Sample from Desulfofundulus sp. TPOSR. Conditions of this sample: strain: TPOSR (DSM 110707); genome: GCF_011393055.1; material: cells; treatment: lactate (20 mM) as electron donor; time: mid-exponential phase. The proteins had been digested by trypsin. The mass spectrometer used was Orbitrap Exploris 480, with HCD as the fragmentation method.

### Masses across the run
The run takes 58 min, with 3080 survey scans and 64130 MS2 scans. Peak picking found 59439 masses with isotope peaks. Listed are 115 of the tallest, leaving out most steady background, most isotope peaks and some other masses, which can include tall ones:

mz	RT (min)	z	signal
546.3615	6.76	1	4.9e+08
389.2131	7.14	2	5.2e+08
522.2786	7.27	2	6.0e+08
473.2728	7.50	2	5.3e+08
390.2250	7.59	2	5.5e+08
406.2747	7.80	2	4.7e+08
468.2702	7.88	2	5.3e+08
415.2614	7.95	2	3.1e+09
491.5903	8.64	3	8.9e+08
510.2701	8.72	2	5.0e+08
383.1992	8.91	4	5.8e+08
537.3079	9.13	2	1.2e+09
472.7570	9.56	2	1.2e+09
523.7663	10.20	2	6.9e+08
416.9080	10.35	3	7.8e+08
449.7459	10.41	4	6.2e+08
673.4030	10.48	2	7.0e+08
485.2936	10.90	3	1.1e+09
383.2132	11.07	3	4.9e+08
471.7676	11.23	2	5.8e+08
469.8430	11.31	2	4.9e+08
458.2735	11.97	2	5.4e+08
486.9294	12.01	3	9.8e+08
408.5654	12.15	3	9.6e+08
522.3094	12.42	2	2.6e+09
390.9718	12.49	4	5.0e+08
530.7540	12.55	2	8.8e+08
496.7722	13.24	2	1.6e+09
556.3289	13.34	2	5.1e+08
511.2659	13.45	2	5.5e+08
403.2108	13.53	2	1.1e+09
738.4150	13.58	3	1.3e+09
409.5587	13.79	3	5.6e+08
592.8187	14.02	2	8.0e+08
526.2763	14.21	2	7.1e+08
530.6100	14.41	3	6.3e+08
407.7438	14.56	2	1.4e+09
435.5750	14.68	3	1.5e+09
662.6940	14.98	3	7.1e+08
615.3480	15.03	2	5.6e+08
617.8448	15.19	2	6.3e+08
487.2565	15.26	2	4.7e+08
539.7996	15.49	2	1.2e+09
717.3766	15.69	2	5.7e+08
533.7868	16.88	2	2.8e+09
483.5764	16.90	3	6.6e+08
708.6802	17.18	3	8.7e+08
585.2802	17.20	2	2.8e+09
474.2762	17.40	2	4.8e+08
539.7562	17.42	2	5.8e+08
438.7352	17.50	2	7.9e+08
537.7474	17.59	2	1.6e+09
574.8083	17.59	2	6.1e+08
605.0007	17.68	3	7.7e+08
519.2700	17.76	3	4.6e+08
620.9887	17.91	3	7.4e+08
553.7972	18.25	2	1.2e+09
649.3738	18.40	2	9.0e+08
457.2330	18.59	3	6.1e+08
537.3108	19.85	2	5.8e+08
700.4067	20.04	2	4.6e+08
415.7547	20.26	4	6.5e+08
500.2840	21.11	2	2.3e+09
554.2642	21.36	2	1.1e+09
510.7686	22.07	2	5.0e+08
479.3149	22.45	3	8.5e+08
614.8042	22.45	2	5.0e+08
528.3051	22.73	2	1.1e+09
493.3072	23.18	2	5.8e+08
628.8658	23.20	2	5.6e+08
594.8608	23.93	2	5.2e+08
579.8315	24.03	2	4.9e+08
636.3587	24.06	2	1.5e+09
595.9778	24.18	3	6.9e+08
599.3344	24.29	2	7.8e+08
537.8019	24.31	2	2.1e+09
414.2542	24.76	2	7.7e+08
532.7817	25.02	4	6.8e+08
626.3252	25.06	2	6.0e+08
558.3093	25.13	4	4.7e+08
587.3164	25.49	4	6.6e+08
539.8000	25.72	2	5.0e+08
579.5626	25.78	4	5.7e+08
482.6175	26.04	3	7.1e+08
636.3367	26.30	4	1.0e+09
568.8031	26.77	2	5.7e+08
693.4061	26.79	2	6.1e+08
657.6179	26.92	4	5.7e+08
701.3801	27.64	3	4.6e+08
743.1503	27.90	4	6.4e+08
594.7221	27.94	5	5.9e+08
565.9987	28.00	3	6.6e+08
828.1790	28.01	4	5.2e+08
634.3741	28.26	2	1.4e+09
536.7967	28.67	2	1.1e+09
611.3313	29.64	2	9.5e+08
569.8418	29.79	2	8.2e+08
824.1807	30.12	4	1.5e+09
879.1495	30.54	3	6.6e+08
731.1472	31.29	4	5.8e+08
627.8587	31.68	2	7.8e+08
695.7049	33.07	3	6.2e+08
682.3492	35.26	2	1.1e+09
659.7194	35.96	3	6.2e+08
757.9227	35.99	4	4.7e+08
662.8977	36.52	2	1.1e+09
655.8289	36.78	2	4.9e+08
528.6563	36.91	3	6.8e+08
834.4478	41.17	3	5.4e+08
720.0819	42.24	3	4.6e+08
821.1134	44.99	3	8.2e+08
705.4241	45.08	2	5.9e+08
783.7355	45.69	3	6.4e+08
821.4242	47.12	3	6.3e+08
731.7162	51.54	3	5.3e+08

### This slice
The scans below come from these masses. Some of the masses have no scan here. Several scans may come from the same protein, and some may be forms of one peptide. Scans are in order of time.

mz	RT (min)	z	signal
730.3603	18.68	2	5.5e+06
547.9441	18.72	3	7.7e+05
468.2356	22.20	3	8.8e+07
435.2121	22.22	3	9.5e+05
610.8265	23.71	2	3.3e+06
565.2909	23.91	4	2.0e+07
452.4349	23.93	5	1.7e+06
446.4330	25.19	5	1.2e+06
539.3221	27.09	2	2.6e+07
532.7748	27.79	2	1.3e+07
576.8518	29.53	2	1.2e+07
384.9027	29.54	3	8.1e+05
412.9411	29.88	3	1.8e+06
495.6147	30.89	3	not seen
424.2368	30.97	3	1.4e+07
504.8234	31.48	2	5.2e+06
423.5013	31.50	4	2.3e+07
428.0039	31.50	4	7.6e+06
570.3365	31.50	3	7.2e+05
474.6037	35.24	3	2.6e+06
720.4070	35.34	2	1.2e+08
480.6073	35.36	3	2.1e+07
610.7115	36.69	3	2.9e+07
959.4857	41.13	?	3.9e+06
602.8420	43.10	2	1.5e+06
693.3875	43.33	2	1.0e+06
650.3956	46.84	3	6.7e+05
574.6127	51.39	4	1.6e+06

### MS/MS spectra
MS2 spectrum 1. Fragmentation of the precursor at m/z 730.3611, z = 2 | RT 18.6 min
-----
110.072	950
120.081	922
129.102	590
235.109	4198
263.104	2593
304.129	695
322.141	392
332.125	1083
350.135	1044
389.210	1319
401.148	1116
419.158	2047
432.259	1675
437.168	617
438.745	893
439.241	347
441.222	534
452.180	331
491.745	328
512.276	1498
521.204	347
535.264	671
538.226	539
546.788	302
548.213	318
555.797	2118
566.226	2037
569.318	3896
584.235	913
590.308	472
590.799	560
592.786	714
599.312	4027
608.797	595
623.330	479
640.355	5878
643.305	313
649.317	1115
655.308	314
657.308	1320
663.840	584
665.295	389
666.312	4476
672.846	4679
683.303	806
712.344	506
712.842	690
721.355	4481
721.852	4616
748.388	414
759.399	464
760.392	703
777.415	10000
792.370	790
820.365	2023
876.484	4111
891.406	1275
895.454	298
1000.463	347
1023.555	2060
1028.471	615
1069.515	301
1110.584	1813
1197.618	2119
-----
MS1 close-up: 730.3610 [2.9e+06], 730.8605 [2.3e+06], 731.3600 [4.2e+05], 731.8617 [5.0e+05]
Assigned peaks:
- 432.259: y3
- 569.318: y4
- 640.355: y5
- 777.415: y6
- 389.210: y6(2+)
- 876.484: y7
- 438.745: y7(2+)
- 1023.555: y8
- 512.276: y8(2+)
- 1110.584: y9
- 555.797: y9(2+)
- 1197.618: y10
- 599.312: y10(2+)
- 672.846: y11(2+)
- 263.104: b2
- 350.135: b3
- 437.168: b4
- 584.235: b5
- 683.303: b6
- 820.365: b7
- 891.406: b8
- 1028.471: b9
- 592.786: b10(2+)
- 657.308: b11(2+)
- 129.102: y1-18
- 623.330: y5-17
- 759.399: y6-18
- 760.392: y6-17
- 546.788: y9-18(2+)
- 590.308: y10-18(2+)
- 590.799: y10-17(2+)
- 663.840: y11-18(2+)
- 332.125: b3-18
- 419.158: b4-18
- 566.226: b5-18
- 665.295: b6-18
- 235.109: a2
- 322.141: a3
- 655.308: a6
- 792.370: a7
- 1000.463: a9
- 721.355: parent-18(2+)
- 721.852: parent-17(2+)
- 110.072: Imm-H
- 120.081: Imm-F
Top hit: DFSSFVHAHREK
Probability correct: 0.99

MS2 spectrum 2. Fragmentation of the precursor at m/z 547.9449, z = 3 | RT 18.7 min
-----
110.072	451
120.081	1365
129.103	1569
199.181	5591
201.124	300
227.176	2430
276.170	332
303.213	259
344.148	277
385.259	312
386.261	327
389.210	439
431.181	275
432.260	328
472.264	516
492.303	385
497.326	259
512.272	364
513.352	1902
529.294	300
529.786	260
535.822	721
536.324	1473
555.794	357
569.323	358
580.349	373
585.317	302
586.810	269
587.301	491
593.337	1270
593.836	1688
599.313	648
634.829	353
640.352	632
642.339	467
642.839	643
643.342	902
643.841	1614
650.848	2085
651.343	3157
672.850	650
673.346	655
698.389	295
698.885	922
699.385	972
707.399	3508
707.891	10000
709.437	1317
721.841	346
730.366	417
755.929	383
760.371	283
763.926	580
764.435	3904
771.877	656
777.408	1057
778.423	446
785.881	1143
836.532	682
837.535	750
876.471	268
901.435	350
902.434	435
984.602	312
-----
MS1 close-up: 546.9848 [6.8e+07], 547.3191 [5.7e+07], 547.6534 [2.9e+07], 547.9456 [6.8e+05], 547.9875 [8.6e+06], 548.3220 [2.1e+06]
Assigned peaks:
- 432.260: y3
- 569.323: y4
- 640.352: y5
- 777.408: y6
- 389.210: y6(2+)
- 876.471: y7
- 512.272: y8(2+)
- 555.794: y9(2+)
- 599.313: y10(2+)
- 672.850: y11(2+)
- 730.366: y12(2+)
- 771.877: y13(2+)
- 129.103: y1-18
- 760.371: y6-17
- 721.841: y12-17(2+)
- 110.072: Imm-H
- 120.081: Imm-F
- 673.346: y11(2+) M+1
Top hit: VT[Dehydrated]DFSSFVHAHREK
Probability correct: 0.20
Other possibilities: VTD[Dehydrated]FSSFVHAHREK, 0.15

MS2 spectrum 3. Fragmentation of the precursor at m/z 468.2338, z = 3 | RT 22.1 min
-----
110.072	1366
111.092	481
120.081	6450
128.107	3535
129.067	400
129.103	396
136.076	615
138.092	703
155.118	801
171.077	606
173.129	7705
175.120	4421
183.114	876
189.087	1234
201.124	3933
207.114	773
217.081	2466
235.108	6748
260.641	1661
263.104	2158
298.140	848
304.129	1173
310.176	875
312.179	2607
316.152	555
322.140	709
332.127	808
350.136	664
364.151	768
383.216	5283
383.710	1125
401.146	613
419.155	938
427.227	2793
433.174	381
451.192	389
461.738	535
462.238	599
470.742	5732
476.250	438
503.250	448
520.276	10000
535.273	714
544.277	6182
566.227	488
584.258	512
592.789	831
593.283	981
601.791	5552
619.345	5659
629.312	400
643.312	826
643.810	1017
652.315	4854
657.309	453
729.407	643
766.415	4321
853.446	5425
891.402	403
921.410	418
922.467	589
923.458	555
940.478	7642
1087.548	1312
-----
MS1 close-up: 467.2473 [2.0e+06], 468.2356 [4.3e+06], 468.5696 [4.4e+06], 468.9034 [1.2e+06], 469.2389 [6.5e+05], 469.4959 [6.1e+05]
Assigned peaks:
- 175.120: y1
- 312.179: y2
- 383.216: y3
- 520.276: y4
- 260.641: y4(2+)
- 619.345: y5
- 310.176: y5(2+)
- 766.415: y6
- 383.710: y6(2+)
- 853.446: y7
- 427.227: y7(2+)
- 940.478: y8
- 470.742: y8(2+)
- 1087.548: y9
- 544.277: y9(2+)
- 601.791: y10(2+)
- 652.315: y11(2+)
- 201.124: b2
- 316.152: b3
- 503.250: y4-17
- 922.467: y8-18
- 923.458: y8-17
- 461.738: y8-18(2+)
- 535.273: y9-18(2+)
- 592.789: y10-18(2+)
- 593.283: y10-17(2+)
- 643.312: y11-18(2+)
- 183.114: b2-18
- 298.140: b3-18
- 173.129: a2
- 189.087: internal TD-28
- 207.114: internal FS-28
- 217.081: internal TD
- 235.108: internal FS
- 263.104: internal DF
- 304.129: internal FSS-18
- 322.140: internal FSS
- 332.127: internal DFS-18
- 350.136: internal DFS
- 364.151: internal TDF
- 110.072: Imm-H
- 120.081: Imm-F
- 462.238: y8-18(2+) M+1
- 643.810: y11-18(2+) M+1
Top hit: VTDFSSFVHAHR
Probability correct: 0.99

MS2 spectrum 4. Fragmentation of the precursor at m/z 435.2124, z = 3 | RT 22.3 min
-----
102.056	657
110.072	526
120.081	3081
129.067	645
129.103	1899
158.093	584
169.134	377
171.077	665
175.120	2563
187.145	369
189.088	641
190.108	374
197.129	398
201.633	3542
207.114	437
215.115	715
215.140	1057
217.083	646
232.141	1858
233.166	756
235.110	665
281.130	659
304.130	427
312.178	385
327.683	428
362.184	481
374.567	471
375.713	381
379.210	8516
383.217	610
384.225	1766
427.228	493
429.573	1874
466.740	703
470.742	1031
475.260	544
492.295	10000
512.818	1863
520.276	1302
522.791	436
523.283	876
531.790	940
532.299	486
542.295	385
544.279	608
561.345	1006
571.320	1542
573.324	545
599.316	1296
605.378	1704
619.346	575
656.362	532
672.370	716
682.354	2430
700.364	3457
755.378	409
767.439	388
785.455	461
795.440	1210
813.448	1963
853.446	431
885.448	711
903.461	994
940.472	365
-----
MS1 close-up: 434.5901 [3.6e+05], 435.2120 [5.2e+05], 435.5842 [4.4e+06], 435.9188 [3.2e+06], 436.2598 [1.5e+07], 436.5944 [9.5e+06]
Relative to scan 3, the neutral mass is about 99.06 Da lighter. The two peak together, so the shorter may have broken off the longer in the ion source. Recurring here: that scan's y3, y4, y5, y7, y7(2+), y8, y8(2+) and y9(2+). Moved by the same mass: that scan's b3 to 217.083 (b2 here).
Assigned peaks:
- 175.120: y1
- 312.178: y2
- 383.217: y3
- 520.276: y4
- 619.346: y5
- 853.446: y7
- 427.228: y7(2+)
- 940.472: y8
- 470.742: y8(2+)
- 544.279: y9(2+)
- 217.083: b2
- 158.093: y1-17
- 189.088: a2
- 110.072: Imm-H
- 120.081: Imm-F
Top hit: TDFSSFVHAHR
Probability correct: 0.99

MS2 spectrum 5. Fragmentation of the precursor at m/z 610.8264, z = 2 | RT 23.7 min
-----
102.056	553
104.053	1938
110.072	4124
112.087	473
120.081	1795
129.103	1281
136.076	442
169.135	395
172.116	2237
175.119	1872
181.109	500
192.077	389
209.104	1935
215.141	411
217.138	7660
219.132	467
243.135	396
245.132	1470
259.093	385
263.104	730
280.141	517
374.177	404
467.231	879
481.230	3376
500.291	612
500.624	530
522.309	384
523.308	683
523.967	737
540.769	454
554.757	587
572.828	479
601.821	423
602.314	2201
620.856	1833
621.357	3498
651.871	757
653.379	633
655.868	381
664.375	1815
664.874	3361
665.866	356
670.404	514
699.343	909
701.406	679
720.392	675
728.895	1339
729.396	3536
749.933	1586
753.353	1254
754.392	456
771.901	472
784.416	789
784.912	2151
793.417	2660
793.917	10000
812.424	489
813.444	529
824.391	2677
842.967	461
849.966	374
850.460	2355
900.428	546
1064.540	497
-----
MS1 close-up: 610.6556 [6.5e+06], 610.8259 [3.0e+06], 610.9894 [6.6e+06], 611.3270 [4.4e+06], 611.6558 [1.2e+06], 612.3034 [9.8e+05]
Assigned peaks:
- 175.119: y1
- 522.309: y4
- 1064.540: y9
- 699.343: b6
- 812.424: b7
- 601.821: parent-18(2+)
- 602.314: parent-17(2+)
- 102.056: Imm-E
- 112.087: Imm-R-17
- 120.081: Imm-F
Top hit: RNEVAEIFSR
Probability correct: 0.35

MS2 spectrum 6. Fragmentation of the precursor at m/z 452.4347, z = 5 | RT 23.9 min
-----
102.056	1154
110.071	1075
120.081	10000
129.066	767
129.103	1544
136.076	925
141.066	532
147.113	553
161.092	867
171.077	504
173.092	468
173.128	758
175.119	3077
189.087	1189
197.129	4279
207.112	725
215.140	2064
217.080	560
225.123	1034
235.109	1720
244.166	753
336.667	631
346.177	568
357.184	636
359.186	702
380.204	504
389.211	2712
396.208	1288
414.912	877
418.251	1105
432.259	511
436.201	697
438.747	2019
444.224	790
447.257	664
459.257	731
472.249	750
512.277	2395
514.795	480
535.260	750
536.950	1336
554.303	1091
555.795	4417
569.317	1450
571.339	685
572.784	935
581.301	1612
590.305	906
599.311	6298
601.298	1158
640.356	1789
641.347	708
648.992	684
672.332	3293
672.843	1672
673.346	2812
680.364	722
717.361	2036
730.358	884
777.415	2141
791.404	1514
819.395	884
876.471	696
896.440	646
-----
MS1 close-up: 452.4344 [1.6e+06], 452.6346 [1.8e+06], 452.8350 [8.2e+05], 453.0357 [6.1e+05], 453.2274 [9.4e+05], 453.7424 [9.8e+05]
Relative to scan 1, this peptide measures about 798.43 Da heavier. Shared peaks include scan 1's y5, y6, y6(2+), y7, y7(2+), y8(2+), y9(2+) and y11(2+).
Assigned peaks:
- 147.113: y1
- 432.259: y3
- 569.317: y4
- 640.356: y5
- 777.415: y6
- 389.211: y6(2+)
- 876.471: y7
- 438.747: y7(2+)
- 512.277: y8(2+)
- 555.795: y9(2+)
- 672.843: y11(2+)
- 730.358: y12(2+)
- 648.992: y16(3+)
- 599.311: b5
- 129.103: y1-18
- 380.204: y6-18(2+)
- 590.305: y10-18(2+)
- 225.123: b2-18
- 581.301: b5-18
- 680.364: b6-18
- 896.440: b8-18
- 102.056: a1
- 215.140: a2
- 189.087: internal TD-28
- 207.112: internal FS-28
- 217.080: internal TD
- 235.109: internal FS
- 472.249: internal RVTD
- 110.071: Imm-H
- 120.081: Imm-F
Top hit: ELAERVTDFSSFVHAHREK
Probability correct: 0.99

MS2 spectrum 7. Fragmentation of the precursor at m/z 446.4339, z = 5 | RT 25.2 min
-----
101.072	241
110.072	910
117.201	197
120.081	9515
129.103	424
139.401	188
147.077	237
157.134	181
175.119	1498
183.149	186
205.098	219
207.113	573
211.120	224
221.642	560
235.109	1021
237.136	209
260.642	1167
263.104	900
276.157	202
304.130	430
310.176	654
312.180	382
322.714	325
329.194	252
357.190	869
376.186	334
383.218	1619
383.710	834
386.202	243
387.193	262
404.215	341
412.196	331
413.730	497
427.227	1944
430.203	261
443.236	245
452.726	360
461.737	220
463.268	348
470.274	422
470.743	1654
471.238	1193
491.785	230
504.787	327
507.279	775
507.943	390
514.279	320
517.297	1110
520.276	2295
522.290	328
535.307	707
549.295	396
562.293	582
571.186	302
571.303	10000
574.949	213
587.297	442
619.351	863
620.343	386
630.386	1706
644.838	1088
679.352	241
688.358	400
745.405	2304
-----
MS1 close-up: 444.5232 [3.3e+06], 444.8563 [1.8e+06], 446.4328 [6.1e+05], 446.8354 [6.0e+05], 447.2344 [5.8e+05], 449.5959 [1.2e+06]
Compared with scan 3, the neutral mass is about 825.45 Da heavier. The peaks in common include scan 3's y3, y4, y4(2+), y5, y5(2+), y6(2+), y7(2+) and y8(2+).
Assigned peaks:
- 175.119: y1
- 312.180: y2
- 383.218: y3
- 520.276: y4
- 260.642: y4(2+)
- 619.351: y5
- 310.176: y5(2+)
- 383.710: y6(2+)
- 427.227: y7(2+)
- 470.743: y8(2+)
- 357.190: b3
- 470.274: b4
- 413.730: b7(2+)
- 276.157: b7(3+)
- 463.268: b8(2+)
- 571.303: b10(2+)
- 644.838: b11(2+)
- 688.358: b12(2+)
- 461.737: y8-18(2+)
- 211.120: b2-17
- 504.787: b9-18(2+)
- 562.293: b10-18(2+)
- 679.352: b12-18(2+)
- 329.194: a3
- 207.113: internal FS-28
- 235.109: internal FS
- 237.136: internal VH
- 263.104: internal DF
- 471.238: internal SFVH
- 110.072: Imm-H
- 120.081: Imm-F
Top hit: ARELAERVTDFSSFVHAHR
Probability correct: 0.99

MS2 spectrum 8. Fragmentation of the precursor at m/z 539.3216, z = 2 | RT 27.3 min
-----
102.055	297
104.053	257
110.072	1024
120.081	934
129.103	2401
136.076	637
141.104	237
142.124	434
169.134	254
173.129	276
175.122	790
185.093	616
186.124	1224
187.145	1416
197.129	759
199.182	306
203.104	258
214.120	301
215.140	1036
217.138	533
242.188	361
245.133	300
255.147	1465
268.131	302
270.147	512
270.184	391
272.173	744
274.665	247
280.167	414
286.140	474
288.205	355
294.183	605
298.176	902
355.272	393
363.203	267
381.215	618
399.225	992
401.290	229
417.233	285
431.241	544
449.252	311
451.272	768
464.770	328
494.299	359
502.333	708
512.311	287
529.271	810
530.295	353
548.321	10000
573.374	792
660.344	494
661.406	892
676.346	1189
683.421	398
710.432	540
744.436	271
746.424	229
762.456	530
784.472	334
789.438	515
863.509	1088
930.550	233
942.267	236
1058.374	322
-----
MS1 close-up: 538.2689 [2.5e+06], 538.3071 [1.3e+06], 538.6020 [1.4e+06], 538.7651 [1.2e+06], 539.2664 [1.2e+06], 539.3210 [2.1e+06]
Assigned peaks:
- 255.147: y2
- 451.272: y4
- 548.321: y5
- 274.665: y5(2+)
- 661.406: y6
- 762.456: y7
- 863.509: y8
- 215.140: b2
- 417.233: b4
- 744.436: y7-18
- 197.129: b2-18
- 298.176: b3-18
- 399.225: b4-18
- 512.311: b5-18
- 187.145: a2
- 185.093: internal TT-18
- 203.104: internal TT
- 294.183: internal PPV
- 431.241: internal PPVH
- 110.072: Imm-H
Top hit: LTTTLPPVHV
Probability correct: 0.99

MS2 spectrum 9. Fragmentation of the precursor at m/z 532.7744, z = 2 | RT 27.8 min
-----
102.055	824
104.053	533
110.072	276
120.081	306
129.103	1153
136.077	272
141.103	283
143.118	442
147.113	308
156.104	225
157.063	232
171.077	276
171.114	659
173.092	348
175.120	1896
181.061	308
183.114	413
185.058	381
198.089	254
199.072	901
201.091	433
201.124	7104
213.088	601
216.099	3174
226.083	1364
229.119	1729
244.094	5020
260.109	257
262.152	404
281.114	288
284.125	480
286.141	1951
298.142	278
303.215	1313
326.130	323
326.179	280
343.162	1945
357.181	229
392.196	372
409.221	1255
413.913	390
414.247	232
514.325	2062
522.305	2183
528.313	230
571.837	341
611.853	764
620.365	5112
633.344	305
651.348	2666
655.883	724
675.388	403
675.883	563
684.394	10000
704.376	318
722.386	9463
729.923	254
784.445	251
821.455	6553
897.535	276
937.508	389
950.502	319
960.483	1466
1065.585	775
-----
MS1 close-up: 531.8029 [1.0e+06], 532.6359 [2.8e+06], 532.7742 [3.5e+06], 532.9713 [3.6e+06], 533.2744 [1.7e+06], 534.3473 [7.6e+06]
Assigned peaks:
- 175.120: y1
- 262.152: y2
- 409.221: y3
- 522.305: y4
- 651.348: y5
- 326.179: y5(2+)
- 722.386: y6
- 821.455: y7
- 950.502: y8
- 244.094: b2
- 343.162: b3
- 392.196: y3-17
- 633.344: y5-18
- 704.376: y6-18
- 226.083: b2-18
- 216.099: a2
- 143.118: internal VA-28
- 171.114: internal VA
- 201.124: internal EV-28
- 229.119: internal EV
- 102.055: Imm-E
- 120.081: Imm-F
Top hit: NEVAEIFSR
Probability correct: 0.99

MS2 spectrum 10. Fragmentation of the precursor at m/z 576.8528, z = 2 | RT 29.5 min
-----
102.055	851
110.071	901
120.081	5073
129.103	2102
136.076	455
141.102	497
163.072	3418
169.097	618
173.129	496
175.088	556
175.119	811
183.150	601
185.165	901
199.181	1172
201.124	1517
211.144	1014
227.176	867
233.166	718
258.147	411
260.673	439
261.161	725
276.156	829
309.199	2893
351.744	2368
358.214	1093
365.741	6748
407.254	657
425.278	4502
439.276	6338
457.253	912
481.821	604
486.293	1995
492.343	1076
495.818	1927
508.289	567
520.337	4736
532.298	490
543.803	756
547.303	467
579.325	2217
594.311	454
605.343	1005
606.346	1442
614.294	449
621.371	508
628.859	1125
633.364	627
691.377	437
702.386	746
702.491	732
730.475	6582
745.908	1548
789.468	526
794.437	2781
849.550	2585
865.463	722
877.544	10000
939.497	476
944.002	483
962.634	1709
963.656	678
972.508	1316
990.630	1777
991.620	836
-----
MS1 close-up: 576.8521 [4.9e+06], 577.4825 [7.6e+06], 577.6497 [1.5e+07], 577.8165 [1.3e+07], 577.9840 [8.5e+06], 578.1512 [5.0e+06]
Assigned peaks:
- 163.072: y2
- 276.156: y3
- 633.364: y6
- 407.254: b3
- 520.337: b4
- 309.199: b5(2+)
- 730.475: b6
- 365.741: b6(2+)
- 877.544: b7
- 439.276: b7(2+)
- 990.630: b8
- 495.818: b8(2+)
- 258.147: y3-18
- 492.343: a4
- 849.550: a7
- 962.634: a8
- 173.129: internal LS-28
- 183.150: internal LP-28
- 201.124: internal LS
- 211.144: internal LP
- 233.166: internal LF-28
- 261.161: internal LF
- 358.214: internal PLF
- 110.071: Imm-H
- 120.081: Imm-F
Top hit: IRHLPLFLSG
Probability correct: 0.99

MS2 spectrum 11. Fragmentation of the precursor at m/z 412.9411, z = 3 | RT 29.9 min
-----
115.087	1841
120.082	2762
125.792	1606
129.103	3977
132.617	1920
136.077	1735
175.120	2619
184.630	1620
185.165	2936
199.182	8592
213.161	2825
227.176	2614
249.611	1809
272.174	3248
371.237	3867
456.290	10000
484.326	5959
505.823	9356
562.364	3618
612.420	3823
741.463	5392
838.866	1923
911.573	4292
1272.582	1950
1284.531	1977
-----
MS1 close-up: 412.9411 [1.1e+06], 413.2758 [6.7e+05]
Assigned peaks:
- 175.120: y1
- 272.174: y2
- 371.237: y3
- 484.326: y4
- 612.420: y5
- 741.463: y6
- 911.573: y8
- 456.290: y8(2+)
- 505.823: y9(2+)
- 562.364: y10(2+)
- 227.176: b2
- 199.182: a2
- 185.165: internal IV-28
- 213.161: internal IV
Top hit: IIVGLEKLVPR
Probability correct: 0.99

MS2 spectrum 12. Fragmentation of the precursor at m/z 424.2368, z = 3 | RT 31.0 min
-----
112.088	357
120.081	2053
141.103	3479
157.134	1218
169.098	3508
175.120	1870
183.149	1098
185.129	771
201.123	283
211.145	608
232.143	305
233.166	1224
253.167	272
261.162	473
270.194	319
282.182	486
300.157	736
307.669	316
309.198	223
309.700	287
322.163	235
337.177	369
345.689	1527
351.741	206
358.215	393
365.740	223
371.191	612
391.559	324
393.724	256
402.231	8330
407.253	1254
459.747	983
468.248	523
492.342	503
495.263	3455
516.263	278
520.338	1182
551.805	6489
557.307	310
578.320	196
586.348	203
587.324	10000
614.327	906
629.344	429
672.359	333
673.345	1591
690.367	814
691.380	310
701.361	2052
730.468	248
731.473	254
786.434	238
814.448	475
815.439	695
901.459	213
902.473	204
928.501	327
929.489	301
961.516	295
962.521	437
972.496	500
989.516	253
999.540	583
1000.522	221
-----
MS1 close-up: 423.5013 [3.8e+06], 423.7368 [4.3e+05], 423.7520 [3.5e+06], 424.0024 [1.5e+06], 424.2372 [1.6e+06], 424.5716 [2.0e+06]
Assigned peaks:
- 175.120: y1
- 690.367: y5
- 345.689: y5(2+)
- 402.231: y6(2+)
- 459.747: y7(2+)
- 989.516: y8
- 495.263: y8(2+)
- 551.805: y9(2+)
- 587.324: y10(2+)
- 169.098: b2
- 282.182: b3
- 468.248: b5
- 672.359: y5-18
- 673.345: y5-17
- 337.177: y5-17(2+)
- 786.434: y6-17
- 901.459: y7-17
- 972.496: y8-17
- 578.320: y10-18(2+)
- 141.103: a2
- 157.134: internal AI-28
- 183.149: internal IP-28
- 185.129: internal AI
- 211.145: internal IP
- 300.157: internal IAD
- 358.215: internal IPF
- 371.191: internal AIAD
- 112.088: Imm-R-17
- 120.081: Imm-F
Top hit: PAIADIPFRDR
Probability correct: 0.99

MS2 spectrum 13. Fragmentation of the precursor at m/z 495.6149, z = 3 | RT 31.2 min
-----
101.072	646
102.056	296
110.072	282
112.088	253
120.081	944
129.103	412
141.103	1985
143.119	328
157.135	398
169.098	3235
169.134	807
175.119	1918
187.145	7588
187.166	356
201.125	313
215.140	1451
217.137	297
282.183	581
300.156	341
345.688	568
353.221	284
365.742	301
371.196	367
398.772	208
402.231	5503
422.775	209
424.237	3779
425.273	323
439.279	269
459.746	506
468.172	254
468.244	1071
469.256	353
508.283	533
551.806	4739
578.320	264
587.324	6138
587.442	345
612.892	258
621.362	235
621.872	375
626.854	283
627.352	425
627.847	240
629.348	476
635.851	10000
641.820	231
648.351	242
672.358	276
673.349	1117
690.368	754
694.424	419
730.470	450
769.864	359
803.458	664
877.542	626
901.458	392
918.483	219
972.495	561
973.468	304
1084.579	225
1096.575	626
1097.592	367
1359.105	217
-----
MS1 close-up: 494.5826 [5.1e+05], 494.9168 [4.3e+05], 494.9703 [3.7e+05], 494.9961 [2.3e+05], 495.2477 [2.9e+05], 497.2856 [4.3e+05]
Compared with scan 12, the neutral mass is about 214.13 Da heavier. The peaks in common include scan 12's y1, y5, y5(2+), y6(2+), y7(2+), y9(2+) and y10(2+).
Assigned peaks:
- 175.119: y1
- 690.368: y5
- 345.688: y5(2+)
- 803.458: y6
- 402.231: y6(2+)
- 918.483: y7
- 459.746: y7(2+)
- 551.806: y9(2+)
- 587.324: y10(2+)
- 635.851: y11(2+)
- 424.237: y11(3+)
- 215.140: b2
- 672.358: y5-18
- 673.349: y5-17
- 901.458: y7-17
- 972.495: y8-17
- 578.320: y10-18(2+)
- 187.145: a2
- 141.103: internal PA-28
- 169.098: internal PA
- 282.183: internal LPA
- 300.156: internal IAD
- 353.221: internal PAIA
- 371.196: internal AIAD
- 468.244: internal PAIAD
- 112.088: Imm-R-17
- 120.081: Imm-F
Top hit: TLPAIADIPFRDR
Probability correct: 0.99

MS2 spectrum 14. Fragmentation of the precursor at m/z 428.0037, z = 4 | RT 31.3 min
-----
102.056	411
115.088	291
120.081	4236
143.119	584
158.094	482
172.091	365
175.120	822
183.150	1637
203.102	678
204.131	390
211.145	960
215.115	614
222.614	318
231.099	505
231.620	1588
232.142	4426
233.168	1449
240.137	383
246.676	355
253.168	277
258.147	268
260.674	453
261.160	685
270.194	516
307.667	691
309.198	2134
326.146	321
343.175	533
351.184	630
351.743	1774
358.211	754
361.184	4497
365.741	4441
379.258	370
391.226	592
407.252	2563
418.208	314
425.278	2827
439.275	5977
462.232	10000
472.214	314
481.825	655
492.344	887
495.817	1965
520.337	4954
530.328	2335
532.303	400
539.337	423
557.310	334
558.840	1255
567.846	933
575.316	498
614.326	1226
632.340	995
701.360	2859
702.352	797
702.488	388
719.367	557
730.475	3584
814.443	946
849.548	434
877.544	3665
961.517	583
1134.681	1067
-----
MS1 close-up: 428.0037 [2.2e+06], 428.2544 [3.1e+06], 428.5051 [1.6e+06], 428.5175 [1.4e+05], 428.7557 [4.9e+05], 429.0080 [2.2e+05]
Compared with scan 10, this peptide measures about 556.29 Da heavier. The peaks in common include that scan's b3, b4, b5(2+), b6, b6(2+), b7, b7(2+) and b8(2+). Shifted by that mass: scan 10's y2 to 719.367 (y7 here).
Assigned peaks:
- 175.120: y1
- 232.142: y2
- 361.184: y3
- 462.232: y4
- 231.620: y4(2+)
- 575.316: y5
- 632.340: y6
- 719.367: y7
- 270.194: b2
- 407.252: b3
- 204.131: b3(2+)
- 520.337: b4
- 260.674: b4(2+)
- 309.198: b5(2+)
- 730.475: b6
- 365.741: b6(2+)
- 877.544: b7
- 439.275: b7(2+)
- 495.817: b8(2+)
- 539.337: b9(2+)
- 1134.681: b10
- 567.846: b10(2+)
- 158.094: y1-17
- 215.115: y2-17
- 343.175: y3-18
- 172.091: y3-18(2+)
- 222.614: y4-18(2+)
- 557.310: y5-18
- 614.326: y6-18
- 307.667: y6-18(2+)
- 701.360: y7-18
- 351.184: y7-18(2+)
- 814.443: y8-18
- 961.517: y9-18
- 253.168: b2-17
- 530.328: b9-18(2+)
- 558.840: b10-18(2+)
- 379.258: a3
- 492.344: a4
- 849.548: a7
- 183.150: internal LP-28
- 203.102: internal TE-28
- 211.145: internal LP
- 231.099: internal TE
- 233.168: internal LF-28
- 240.137: internal LSG-18
- 258.147: internal LSG
- 261.160: internal LF
- 358.211: internal PLF
- 102.056: Imm-E
- 120.081: Imm-F
Top hit: IRHLPLFLSGLTEGR
Probability correct: 0.99

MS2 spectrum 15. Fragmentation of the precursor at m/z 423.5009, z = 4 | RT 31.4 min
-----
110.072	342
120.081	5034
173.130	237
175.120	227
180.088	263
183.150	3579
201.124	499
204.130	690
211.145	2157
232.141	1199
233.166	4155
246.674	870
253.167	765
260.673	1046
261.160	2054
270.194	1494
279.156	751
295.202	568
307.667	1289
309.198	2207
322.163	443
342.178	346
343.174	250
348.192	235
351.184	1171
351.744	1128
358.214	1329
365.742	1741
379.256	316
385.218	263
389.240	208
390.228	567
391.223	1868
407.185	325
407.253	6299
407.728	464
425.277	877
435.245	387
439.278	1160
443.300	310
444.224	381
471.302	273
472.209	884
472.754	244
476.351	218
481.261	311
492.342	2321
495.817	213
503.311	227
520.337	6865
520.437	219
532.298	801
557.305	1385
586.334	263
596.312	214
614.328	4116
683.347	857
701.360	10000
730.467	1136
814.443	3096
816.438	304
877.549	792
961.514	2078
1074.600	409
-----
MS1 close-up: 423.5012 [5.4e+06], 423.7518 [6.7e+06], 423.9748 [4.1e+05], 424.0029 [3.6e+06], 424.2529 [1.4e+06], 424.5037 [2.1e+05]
Relative to scan 14, this peptide measures about 18.01 Da lighter. Shared peaks include scan 14's b5(2+), b6, b6(2+), b7, b7(2+), b8(2+), y1 and y2. Moved by the same mass: scan 14's y4 to 444.224, y5 to 557.305, y6 to 614.328, y7 to 701.360.
Assigned peaks:
- 175.120: y1
- 232.141: y2
- 444.224: y4
- 557.305: y5
- 279.156: y5(2+)
- 614.328: y6
- 307.667: y6(2+)
- 701.360: y7
- 351.184: y7(2+)
- 814.443: y8
- 407.728: y8(2+)
- 961.514: y9
- 481.261: y9(2+)
- 1074.600: y10
- 586.334: y11(2+)
- 270.194: b2
- 407.253: b3
- 204.130: b3(2+)
- 520.337: b4
- 260.673: b4(2+)
- 309.198: b5(2+)
- 730.467: b6
- 365.742: b6(2+)
- 877.549: b7
- 439.278: b7(2+)
- 495.817: b8(2+)
- 343.174: y3-18
- 596.312: y6-18
- 683.347: y7-18
- 342.178: y7-18(2+)
- 472.754: y9-17(2+)
- 253.167: b2-17
- 389.240: b3-18
- 390.228: b3-17
- 503.311: b4-17
- 379.256: a3
- 492.342: a4
- 173.130: internal LS-28
- 183.150: internal LP-28
- 201.124: internal LS
- 211.145: internal LP
- 233.166: internal LF-28
- 261.160: internal LF
- 348.192: internal FLS
- 358.214: internal PLF
- 110.072: Imm-H
- 120.081: Imm-F
Top hit: IRHLPLFLSGLT[Dehydrated]EGR
Probability correct: 0.55
Other possibilities: IRHLPLFLSGLTE[Dehydrated]GR, 0.35

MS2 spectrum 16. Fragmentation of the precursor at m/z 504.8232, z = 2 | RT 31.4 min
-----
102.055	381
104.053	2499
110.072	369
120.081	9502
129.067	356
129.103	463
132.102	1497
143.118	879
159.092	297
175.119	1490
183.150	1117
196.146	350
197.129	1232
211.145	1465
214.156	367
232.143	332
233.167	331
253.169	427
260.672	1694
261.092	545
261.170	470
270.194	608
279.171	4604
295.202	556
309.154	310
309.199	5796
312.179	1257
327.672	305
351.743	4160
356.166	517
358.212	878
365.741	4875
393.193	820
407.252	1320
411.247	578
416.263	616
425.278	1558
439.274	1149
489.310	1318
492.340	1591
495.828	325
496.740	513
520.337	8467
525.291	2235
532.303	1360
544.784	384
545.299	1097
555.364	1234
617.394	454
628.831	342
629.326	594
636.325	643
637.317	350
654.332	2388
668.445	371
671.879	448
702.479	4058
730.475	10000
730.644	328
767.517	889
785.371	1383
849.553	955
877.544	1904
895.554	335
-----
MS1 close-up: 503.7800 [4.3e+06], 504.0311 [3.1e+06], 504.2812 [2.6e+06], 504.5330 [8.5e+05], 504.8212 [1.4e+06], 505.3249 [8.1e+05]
Relative to scan 10, the neutral mass is about 144.06 Da lighter. Shared peaks include that scan's b3, b4, b5(2+), b6, b6(2+), b7 and b7(2+). Moved by the same mass: that scan's y6 to 489.310 (y4 here).
Assigned peaks:
- 132.102: y1
- 279.171: y2
- 489.310: y4
- 895.554: y7
- 270.194: b2
- 407.252: b3
- 520.337: b4
- 260.672: b4(2+)
- 617.394: b5
- 309.199: b5(2+)
- 730.475: b6
- 365.741: b6(2+)
- 877.544: b7
- 439.274: b7(2+)
- 253.169: b2-17
- 492.340: a4
- 702.479: a6
- 849.553: a7
- 183.150: internal LP-28
- 211.145: internal LP
- 358.212: internal PLF
- 110.072: Imm-H
- 120.081: Imm-F
Top hit: IRHLPLFL
Probability correct: 0.99

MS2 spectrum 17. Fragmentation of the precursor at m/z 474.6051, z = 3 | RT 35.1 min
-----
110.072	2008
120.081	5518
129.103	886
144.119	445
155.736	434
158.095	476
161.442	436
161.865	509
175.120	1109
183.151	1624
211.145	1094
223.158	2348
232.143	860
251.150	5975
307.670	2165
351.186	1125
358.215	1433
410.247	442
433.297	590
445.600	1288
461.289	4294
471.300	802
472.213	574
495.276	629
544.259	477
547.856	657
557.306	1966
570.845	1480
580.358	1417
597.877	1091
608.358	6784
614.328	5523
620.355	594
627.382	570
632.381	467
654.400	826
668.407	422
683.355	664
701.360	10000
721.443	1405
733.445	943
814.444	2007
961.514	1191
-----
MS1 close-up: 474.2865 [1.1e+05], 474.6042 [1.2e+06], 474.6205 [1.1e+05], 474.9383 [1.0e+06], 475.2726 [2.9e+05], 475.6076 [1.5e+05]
Assigned peaks:
- 175.120: y1
- 232.143: y2
- 557.306: y5
- 614.328: y6
- 307.670: y6(2+)
- 701.360: y7
- 351.186: y7(2+)
- 814.444: y8
- 961.514: y9
- 251.150: b2
- 461.289: b4
- 608.358: b5
- 721.443: b6
- 158.095: y1-17
- 683.355: y7-18
- 223.158: a2
- 433.297: a4
- 183.151: internal LP-28
- 211.145: internal LP
- 358.215: internal PLF
- 471.300: internal LPLF
- 110.072: Imm-H
- 120.081: Imm-F
Top hit: HLPLFLSGLT[Dehydrated]EGR
Probability correct: 0.55
Other possibilities: HLPLFLSGLTE[Dehydrated]GR, 0.30

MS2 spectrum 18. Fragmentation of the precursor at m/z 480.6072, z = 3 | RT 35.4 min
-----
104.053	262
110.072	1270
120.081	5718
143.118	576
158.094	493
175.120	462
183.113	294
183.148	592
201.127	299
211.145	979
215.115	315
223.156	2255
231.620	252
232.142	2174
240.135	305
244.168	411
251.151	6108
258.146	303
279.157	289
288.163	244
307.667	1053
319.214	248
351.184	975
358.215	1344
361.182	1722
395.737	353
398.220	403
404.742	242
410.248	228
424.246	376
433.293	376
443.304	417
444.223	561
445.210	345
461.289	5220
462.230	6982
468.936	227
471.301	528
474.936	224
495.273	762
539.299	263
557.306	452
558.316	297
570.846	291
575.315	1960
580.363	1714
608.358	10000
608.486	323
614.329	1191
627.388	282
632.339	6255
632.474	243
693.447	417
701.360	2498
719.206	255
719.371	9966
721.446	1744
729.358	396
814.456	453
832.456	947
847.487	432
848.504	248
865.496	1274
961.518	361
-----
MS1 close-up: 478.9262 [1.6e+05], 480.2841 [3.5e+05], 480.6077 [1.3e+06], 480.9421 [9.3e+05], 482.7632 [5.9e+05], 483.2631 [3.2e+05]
Against scan 14, the neutral mass is about 269.19 Da lighter. Recurring here: that scan's y1, y2, y3, y4, y4(2+), y5, y6 and y7. Moved by the same mass, divided by the ion's charge: that scan's b4 to 251.151 (b2 here), b6 to 461.289 (b4 here), b7 to 608.358 (b5 here), b9(2+) to 404.742 (b7(2+) here), b10 to 865.496 (b8 here).
Assigned peaks:
- 175.120: y1
- 232.142: y2
- 361.182: y3
- 462.230: y4
- 231.620: y4(2+)
- 575.315: y5
- 288.163: y5(2+)
- 632.339: y6
- 719.371: y7
- 832.456: y8
- 251.151: b2
- 461.289: b4
- 608.358: b5
- 721.446: b6
- 404.742: b7(2+)
- 865.496: b8
- 158.094: y1-17
- 215.115: y2-17
- 444.223: y4-18
- 445.210: y4-17
- 557.306: y5-18
- 279.157: y5-18(2+)
- 614.329: y6-18
- 307.667: y6-18(2+)
- 701.360: y7-18
- 351.184: y7-18(2+)
- 961.518: y9-18
- 395.737: b7-18(2+)
- 847.487: b8-18
- 424.246: b8-18(2+)
- 223.156: a2
- 433.293: a4
- 580.363: a5
- 693.447: a6
- 474.936: parent-17(3+)
- 211.145: internal LP
- 240.135: internal LSG-18
- 258.146: internal LSG
- 358.215: internal PLF
- 471.301: internal LPLF
- 110.072: Imm-H
- 120.081: Imm-F
Top hit: HLPLFLSGLTEGR
Probability correct: 0.99

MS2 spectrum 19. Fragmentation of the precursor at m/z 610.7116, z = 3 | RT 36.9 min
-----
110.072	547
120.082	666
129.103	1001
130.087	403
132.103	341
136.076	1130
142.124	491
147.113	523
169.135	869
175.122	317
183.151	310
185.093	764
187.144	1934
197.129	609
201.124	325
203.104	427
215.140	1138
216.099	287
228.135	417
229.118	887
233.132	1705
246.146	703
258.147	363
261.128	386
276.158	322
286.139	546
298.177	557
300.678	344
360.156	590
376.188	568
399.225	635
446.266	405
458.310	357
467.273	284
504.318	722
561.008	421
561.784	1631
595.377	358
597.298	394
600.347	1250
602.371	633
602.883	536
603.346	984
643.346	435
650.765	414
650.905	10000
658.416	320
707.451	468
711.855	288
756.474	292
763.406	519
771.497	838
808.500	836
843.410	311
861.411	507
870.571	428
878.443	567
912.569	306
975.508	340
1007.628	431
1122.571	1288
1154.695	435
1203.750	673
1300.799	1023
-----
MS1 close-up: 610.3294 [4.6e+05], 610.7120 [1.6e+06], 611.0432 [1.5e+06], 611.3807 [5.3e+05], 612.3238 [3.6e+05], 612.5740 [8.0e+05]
Against scan 8, the neutral mass is about 752.48 Da heavier. Recurring here: that scan's b2. Shifted by that mass, divided by the ion's charge: scan 8's y2 to 1007.628 (y9 here), y4 to 1203.750 (y11 here), y5 to 1300.799 (y12 here), y5(2+) to 650.905 (y12(2+) here).
Assigned peaks:
- 147.113: y1
- 276.158: y2
- 446.266: y4
- 658.416: y6
- 771.497: y7
- 870.571: y8
- 1007.628: y9
- 504.318: y9(2+)
- 1203.750: y11
- 602.371: y11(2+)
- 1300.799: y12
- 650.905: y12(2+)
- 707.451: y13(2+)
- 808.500: y15(2+)
- 215.140: b2
- 129.103: y1-18
- 130.087: y1-17
- 258.147: y2-18
- 197.129: b2-18
- 298.177: b3-18
- 399.225: b4-18
- 1154.695: b11-18
- 187.144: a2
- 185.093: internal TT-18
- 203.104: internal TT
- 110.072: Imm-H
Top hit: LTTTLPPVHVIIVGLEK
Probability correct: 0.99

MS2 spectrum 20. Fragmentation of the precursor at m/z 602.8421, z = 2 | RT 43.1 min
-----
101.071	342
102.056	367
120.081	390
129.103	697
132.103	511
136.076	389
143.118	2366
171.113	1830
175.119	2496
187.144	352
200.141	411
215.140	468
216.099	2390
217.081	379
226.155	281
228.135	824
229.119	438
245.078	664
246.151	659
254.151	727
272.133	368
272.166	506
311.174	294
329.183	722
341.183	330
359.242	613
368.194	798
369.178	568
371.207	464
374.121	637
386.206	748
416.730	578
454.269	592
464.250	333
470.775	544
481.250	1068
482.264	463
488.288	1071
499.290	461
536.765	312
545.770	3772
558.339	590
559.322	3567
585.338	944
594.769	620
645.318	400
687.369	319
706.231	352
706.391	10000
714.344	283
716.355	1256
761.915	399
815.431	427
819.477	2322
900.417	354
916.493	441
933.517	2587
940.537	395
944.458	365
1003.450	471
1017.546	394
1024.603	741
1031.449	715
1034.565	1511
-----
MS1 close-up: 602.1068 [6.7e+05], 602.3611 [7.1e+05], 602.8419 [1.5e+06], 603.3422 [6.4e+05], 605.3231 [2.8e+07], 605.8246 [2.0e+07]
Assigned peaks:
- 175.119: y1
- 359.242: y3
- 488.288: y4
- 559.322: y5
- 706.391: y6
- 819.477: y7
- 933.517: y8
- 1034.565: y9
- 171.113: b2
- 272.166: b3
- 386.206: b4
- 499.290: b5
- 916.493: y8-17
- 1017.546: y9-17
- 254.151: b3-18
- 368.194: b4-18
- 369.178: b4-17
- 482.264: b5-17
- 143.118: a2
- 187.144: internal LT-28
- 200.141: internal NI-28
- 215.140: internal LT
- 216.099: internal TN
- 228.135: internal NI
- 311.174: internal LTN-18
- 329.183: internal LTN
- 102.056: Imm-E
- 120.081: Imm-F
Top hit: GLTNIFAELAR
Probability correct: 0.99

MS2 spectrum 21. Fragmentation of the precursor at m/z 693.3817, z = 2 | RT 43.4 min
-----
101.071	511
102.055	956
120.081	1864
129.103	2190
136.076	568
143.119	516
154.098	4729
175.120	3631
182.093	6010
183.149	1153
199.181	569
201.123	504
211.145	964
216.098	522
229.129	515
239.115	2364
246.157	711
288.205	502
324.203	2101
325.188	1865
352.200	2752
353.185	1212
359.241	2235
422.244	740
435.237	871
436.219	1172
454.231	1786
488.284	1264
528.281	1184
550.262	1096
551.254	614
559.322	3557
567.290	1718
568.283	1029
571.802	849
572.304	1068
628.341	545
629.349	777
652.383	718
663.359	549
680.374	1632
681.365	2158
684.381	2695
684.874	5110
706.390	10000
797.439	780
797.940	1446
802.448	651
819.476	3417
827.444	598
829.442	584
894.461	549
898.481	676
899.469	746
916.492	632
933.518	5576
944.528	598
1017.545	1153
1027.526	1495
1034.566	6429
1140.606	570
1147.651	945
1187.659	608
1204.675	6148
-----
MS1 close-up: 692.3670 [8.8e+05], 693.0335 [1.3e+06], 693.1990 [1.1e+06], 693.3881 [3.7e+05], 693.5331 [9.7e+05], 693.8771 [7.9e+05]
Assigned peaks: none
Top hit: unassigned

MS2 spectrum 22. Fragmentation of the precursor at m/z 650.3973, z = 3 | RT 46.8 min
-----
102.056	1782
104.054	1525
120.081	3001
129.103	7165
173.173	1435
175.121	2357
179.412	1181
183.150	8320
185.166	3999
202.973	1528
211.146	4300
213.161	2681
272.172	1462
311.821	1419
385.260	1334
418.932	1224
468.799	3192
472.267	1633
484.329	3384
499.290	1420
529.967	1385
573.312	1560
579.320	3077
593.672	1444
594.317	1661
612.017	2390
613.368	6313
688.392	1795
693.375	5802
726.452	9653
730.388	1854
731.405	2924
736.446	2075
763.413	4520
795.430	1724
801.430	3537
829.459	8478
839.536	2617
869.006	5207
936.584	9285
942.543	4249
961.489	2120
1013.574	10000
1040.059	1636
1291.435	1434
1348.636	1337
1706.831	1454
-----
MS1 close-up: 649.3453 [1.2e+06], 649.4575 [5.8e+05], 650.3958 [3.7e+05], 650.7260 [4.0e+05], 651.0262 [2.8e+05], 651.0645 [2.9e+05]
Assigned peaks:
- 175.121: y1
- 272.172: y2
- 385.260: y3
- 484.329: y4
- 613.368: y5
- 726.452: y6
- 839.536: y7
- 936.584: y8
- 468.799: y8(2+)
- 869.006: y15(2+)
- 213.161: b2
- 829.459: b7
- 942.543: b8
- 1013.574: b9
- 185.166: a2
- 183.150: internal PI-28
- 211.146: internal PI
- 730.388: internal PRFTDI
- 102.056: Imm-E
- 120.081: Imm-F
Top hit: LVPRFTDIAPILEVLPR
Probability correct: 0.99

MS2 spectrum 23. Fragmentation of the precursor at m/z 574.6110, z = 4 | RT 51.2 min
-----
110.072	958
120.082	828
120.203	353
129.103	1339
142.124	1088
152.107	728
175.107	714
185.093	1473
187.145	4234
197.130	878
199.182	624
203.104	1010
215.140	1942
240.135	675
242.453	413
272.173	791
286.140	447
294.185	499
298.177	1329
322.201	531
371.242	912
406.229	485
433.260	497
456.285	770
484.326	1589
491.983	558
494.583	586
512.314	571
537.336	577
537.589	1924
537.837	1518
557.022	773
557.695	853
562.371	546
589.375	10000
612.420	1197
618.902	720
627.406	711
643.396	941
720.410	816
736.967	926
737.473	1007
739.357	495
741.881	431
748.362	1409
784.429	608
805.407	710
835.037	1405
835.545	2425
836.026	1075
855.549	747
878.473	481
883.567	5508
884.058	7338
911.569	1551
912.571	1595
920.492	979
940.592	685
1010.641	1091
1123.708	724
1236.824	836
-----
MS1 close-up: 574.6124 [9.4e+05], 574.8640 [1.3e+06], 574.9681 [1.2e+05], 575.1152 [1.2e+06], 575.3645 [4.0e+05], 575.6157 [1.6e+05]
Relative to scan 19, this peptide measures about 465.30 Da heavier. The peaks in common include that scan's b2. Moved by the same mass, divided by the ion's charge: that scan's y1 to 612.420 (y5 here), y4 to 911.569 (y8 here), y6 to 1123.708 (y10 here), y7 to 1236.824 (y11 here), y9(2+) to 736.967 (y13(2+) here).
Assigned peaks:
- 272.173: y2
- 371.242: y3
- 484.326: y4
- 612.420: y5
- 911.569: y8
- 456.285: y8(2+)
- 1010.641: y9
- 1123.708: y10
- 562.371: y10(2+)
- 1236.824: y11
- 618.902: y11(2+)
- 736.967: y13(2+)
- 835.037: y15(2+)
- 557.022: y15(3+)
- 883.567: y16(2+)
- 589.375: y16(3+)
- 215.140: b2
- 643.396: b12(2+)
- 197.130: b2-18
- 298.177: b3-18
- 512.314: b5-18
- 187.145: a2
- 175.107: internal TT-28
- 185.093: internal TT-18
- 203.104: internal TT
- 294.185: internal PPV
- 433.260: internal PVHV
- 110.072: Imm-H
- 737.473: y13(2+) M+1
- 835.545: y15(2+) M+1
- 912.571: y8 M+1
Top hit: LTTTLPPVHVIIVGLEKLVPR
Probability correct: 0.99

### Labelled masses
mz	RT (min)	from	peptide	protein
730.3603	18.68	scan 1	DFSSFVHAHREK	Iron-sulfur cluster-binding protein (A0A1M6B7J8)
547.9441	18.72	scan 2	VT[Dehydrated]DFSSFVHAHREK (only a guess)	Iron-sulfur cluster-binding protein (A0A1M6B7J8), if the peptide is right
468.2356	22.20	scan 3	VTDFSSFVHAHR	Iron-sulfur cluster-binding protein (A0A1M6B7J8)
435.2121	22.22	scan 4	TDFSSFVHAHR	Iron-sulfur cluster-binding protein (A0A1M6B7J8)
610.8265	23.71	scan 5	RNEVAEIFSR (only a guess)	Iron-sulfur cluster-binding protein (A0A1M6B7J8), if the peptide is right
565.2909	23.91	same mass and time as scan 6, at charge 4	ELAERVTDFSSFVHAHREK	Iron-sulfur cluster-binding protein (A0A1M6B7J8)
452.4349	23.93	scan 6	ELAERVTDFSSFVHAHREK	Iron-sulfur cluster-binding protein (A0A1M6B7J8)
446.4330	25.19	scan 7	ARELAERVTDFSSFVHAHR	Iron-sulfur cluster-binding protein (A0A1M6B7J8)
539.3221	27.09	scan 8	LTTTLPPVHV	Iron-sulfur cluster-binding protein (A0A1M6B7J8)
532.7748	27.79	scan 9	NEVAEIFSR	Iron-sulfur cluster-binding protein (A0A1M6B7J8)
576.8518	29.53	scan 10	IRHLPLFLSG	Iron-sulfur cluster-binding protein (A0A1M6B7J8)
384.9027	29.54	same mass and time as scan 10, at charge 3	IRHLPLFLSG	Iron-sulfur cluster-binding protein (A0A1M6B7J8)
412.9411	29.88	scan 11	IIVGLEKLVPR	Iron-sulfur cluster-binding protein (A0A1M6B7J8)
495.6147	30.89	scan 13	TLPAIADIPFRDR	Iron-sulfur cluster-binding protein (A0A1M6B7J8)
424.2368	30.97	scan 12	PAIADIPFRDR	Iron-sulfur cluster-binding protein (A0A1M6B7J8)
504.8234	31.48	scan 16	IRHLPLFL	Iron-sulfur cluster-binding protein (A0A1M6B7J8)
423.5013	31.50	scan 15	IRHLPLFLSGLT[Dehydrated]EGR (site uncertain)	Iron-sulfur cluster-binding protein (A0A1M6B7J8)
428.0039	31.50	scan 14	IRHLPLFLSGLTEGR	Iron-sulfur cluster-binding protein (A0A1M6B7J8)
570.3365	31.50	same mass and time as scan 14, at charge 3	IRHLPLFLSGLTEGR	Iron-sulfur cluster-binding protein (A0A1M6B7J8)
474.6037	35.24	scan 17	HLPLFLSGLT[Dehydrated]EGR (site uncertain)	Iron-sulfur cluster-binding protein (A0A1M6B7J8)
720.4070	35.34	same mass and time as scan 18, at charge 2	HLPLFLSGLTEGR	Iron-sulfur cluster-binding protein (A0A1M6B7J8)
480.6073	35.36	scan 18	HLPLFLSGLTEGR	Iron-sulfur cluster-binding protein (A0A1M6B7J8)
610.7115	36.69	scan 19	LTTTLPPVHVIIVGLEK	Iron-sulfur cluster-binding protein (A0A1M6B7J8)
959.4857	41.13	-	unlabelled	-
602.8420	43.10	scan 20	GLTNIFAELAR	Iron-sulfur cluster-binding protein (A0A1M6B7J8)
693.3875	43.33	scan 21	unlabelled	-
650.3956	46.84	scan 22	LVPRFTDIAPILEVLPR	Iron-sulfur cluster-binding protein (A0A1M6B7J8)
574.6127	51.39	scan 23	LTTTLPPVHVIIVGLEKLVPR	Iron-sulfur cluster-binding protein (A0A1M6B7J8)

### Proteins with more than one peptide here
- Scans 1, 3, 4, 6, 7, 8, 9, 10, 11, 12, 13, 14, 15, 16, 17, 18, 19, 20, 22 and 23: 18 peptides of Iron-sulfur cluster-binding protein (SAMN02745219_00336, A0A1M6B7J8, Desulfofundulus thermosubterraneus). These scans cover residues 158-166, 222-255, 432-459, 520-530 and 573-593 of its 718 residues. Scans 2 and 5 may belong here too.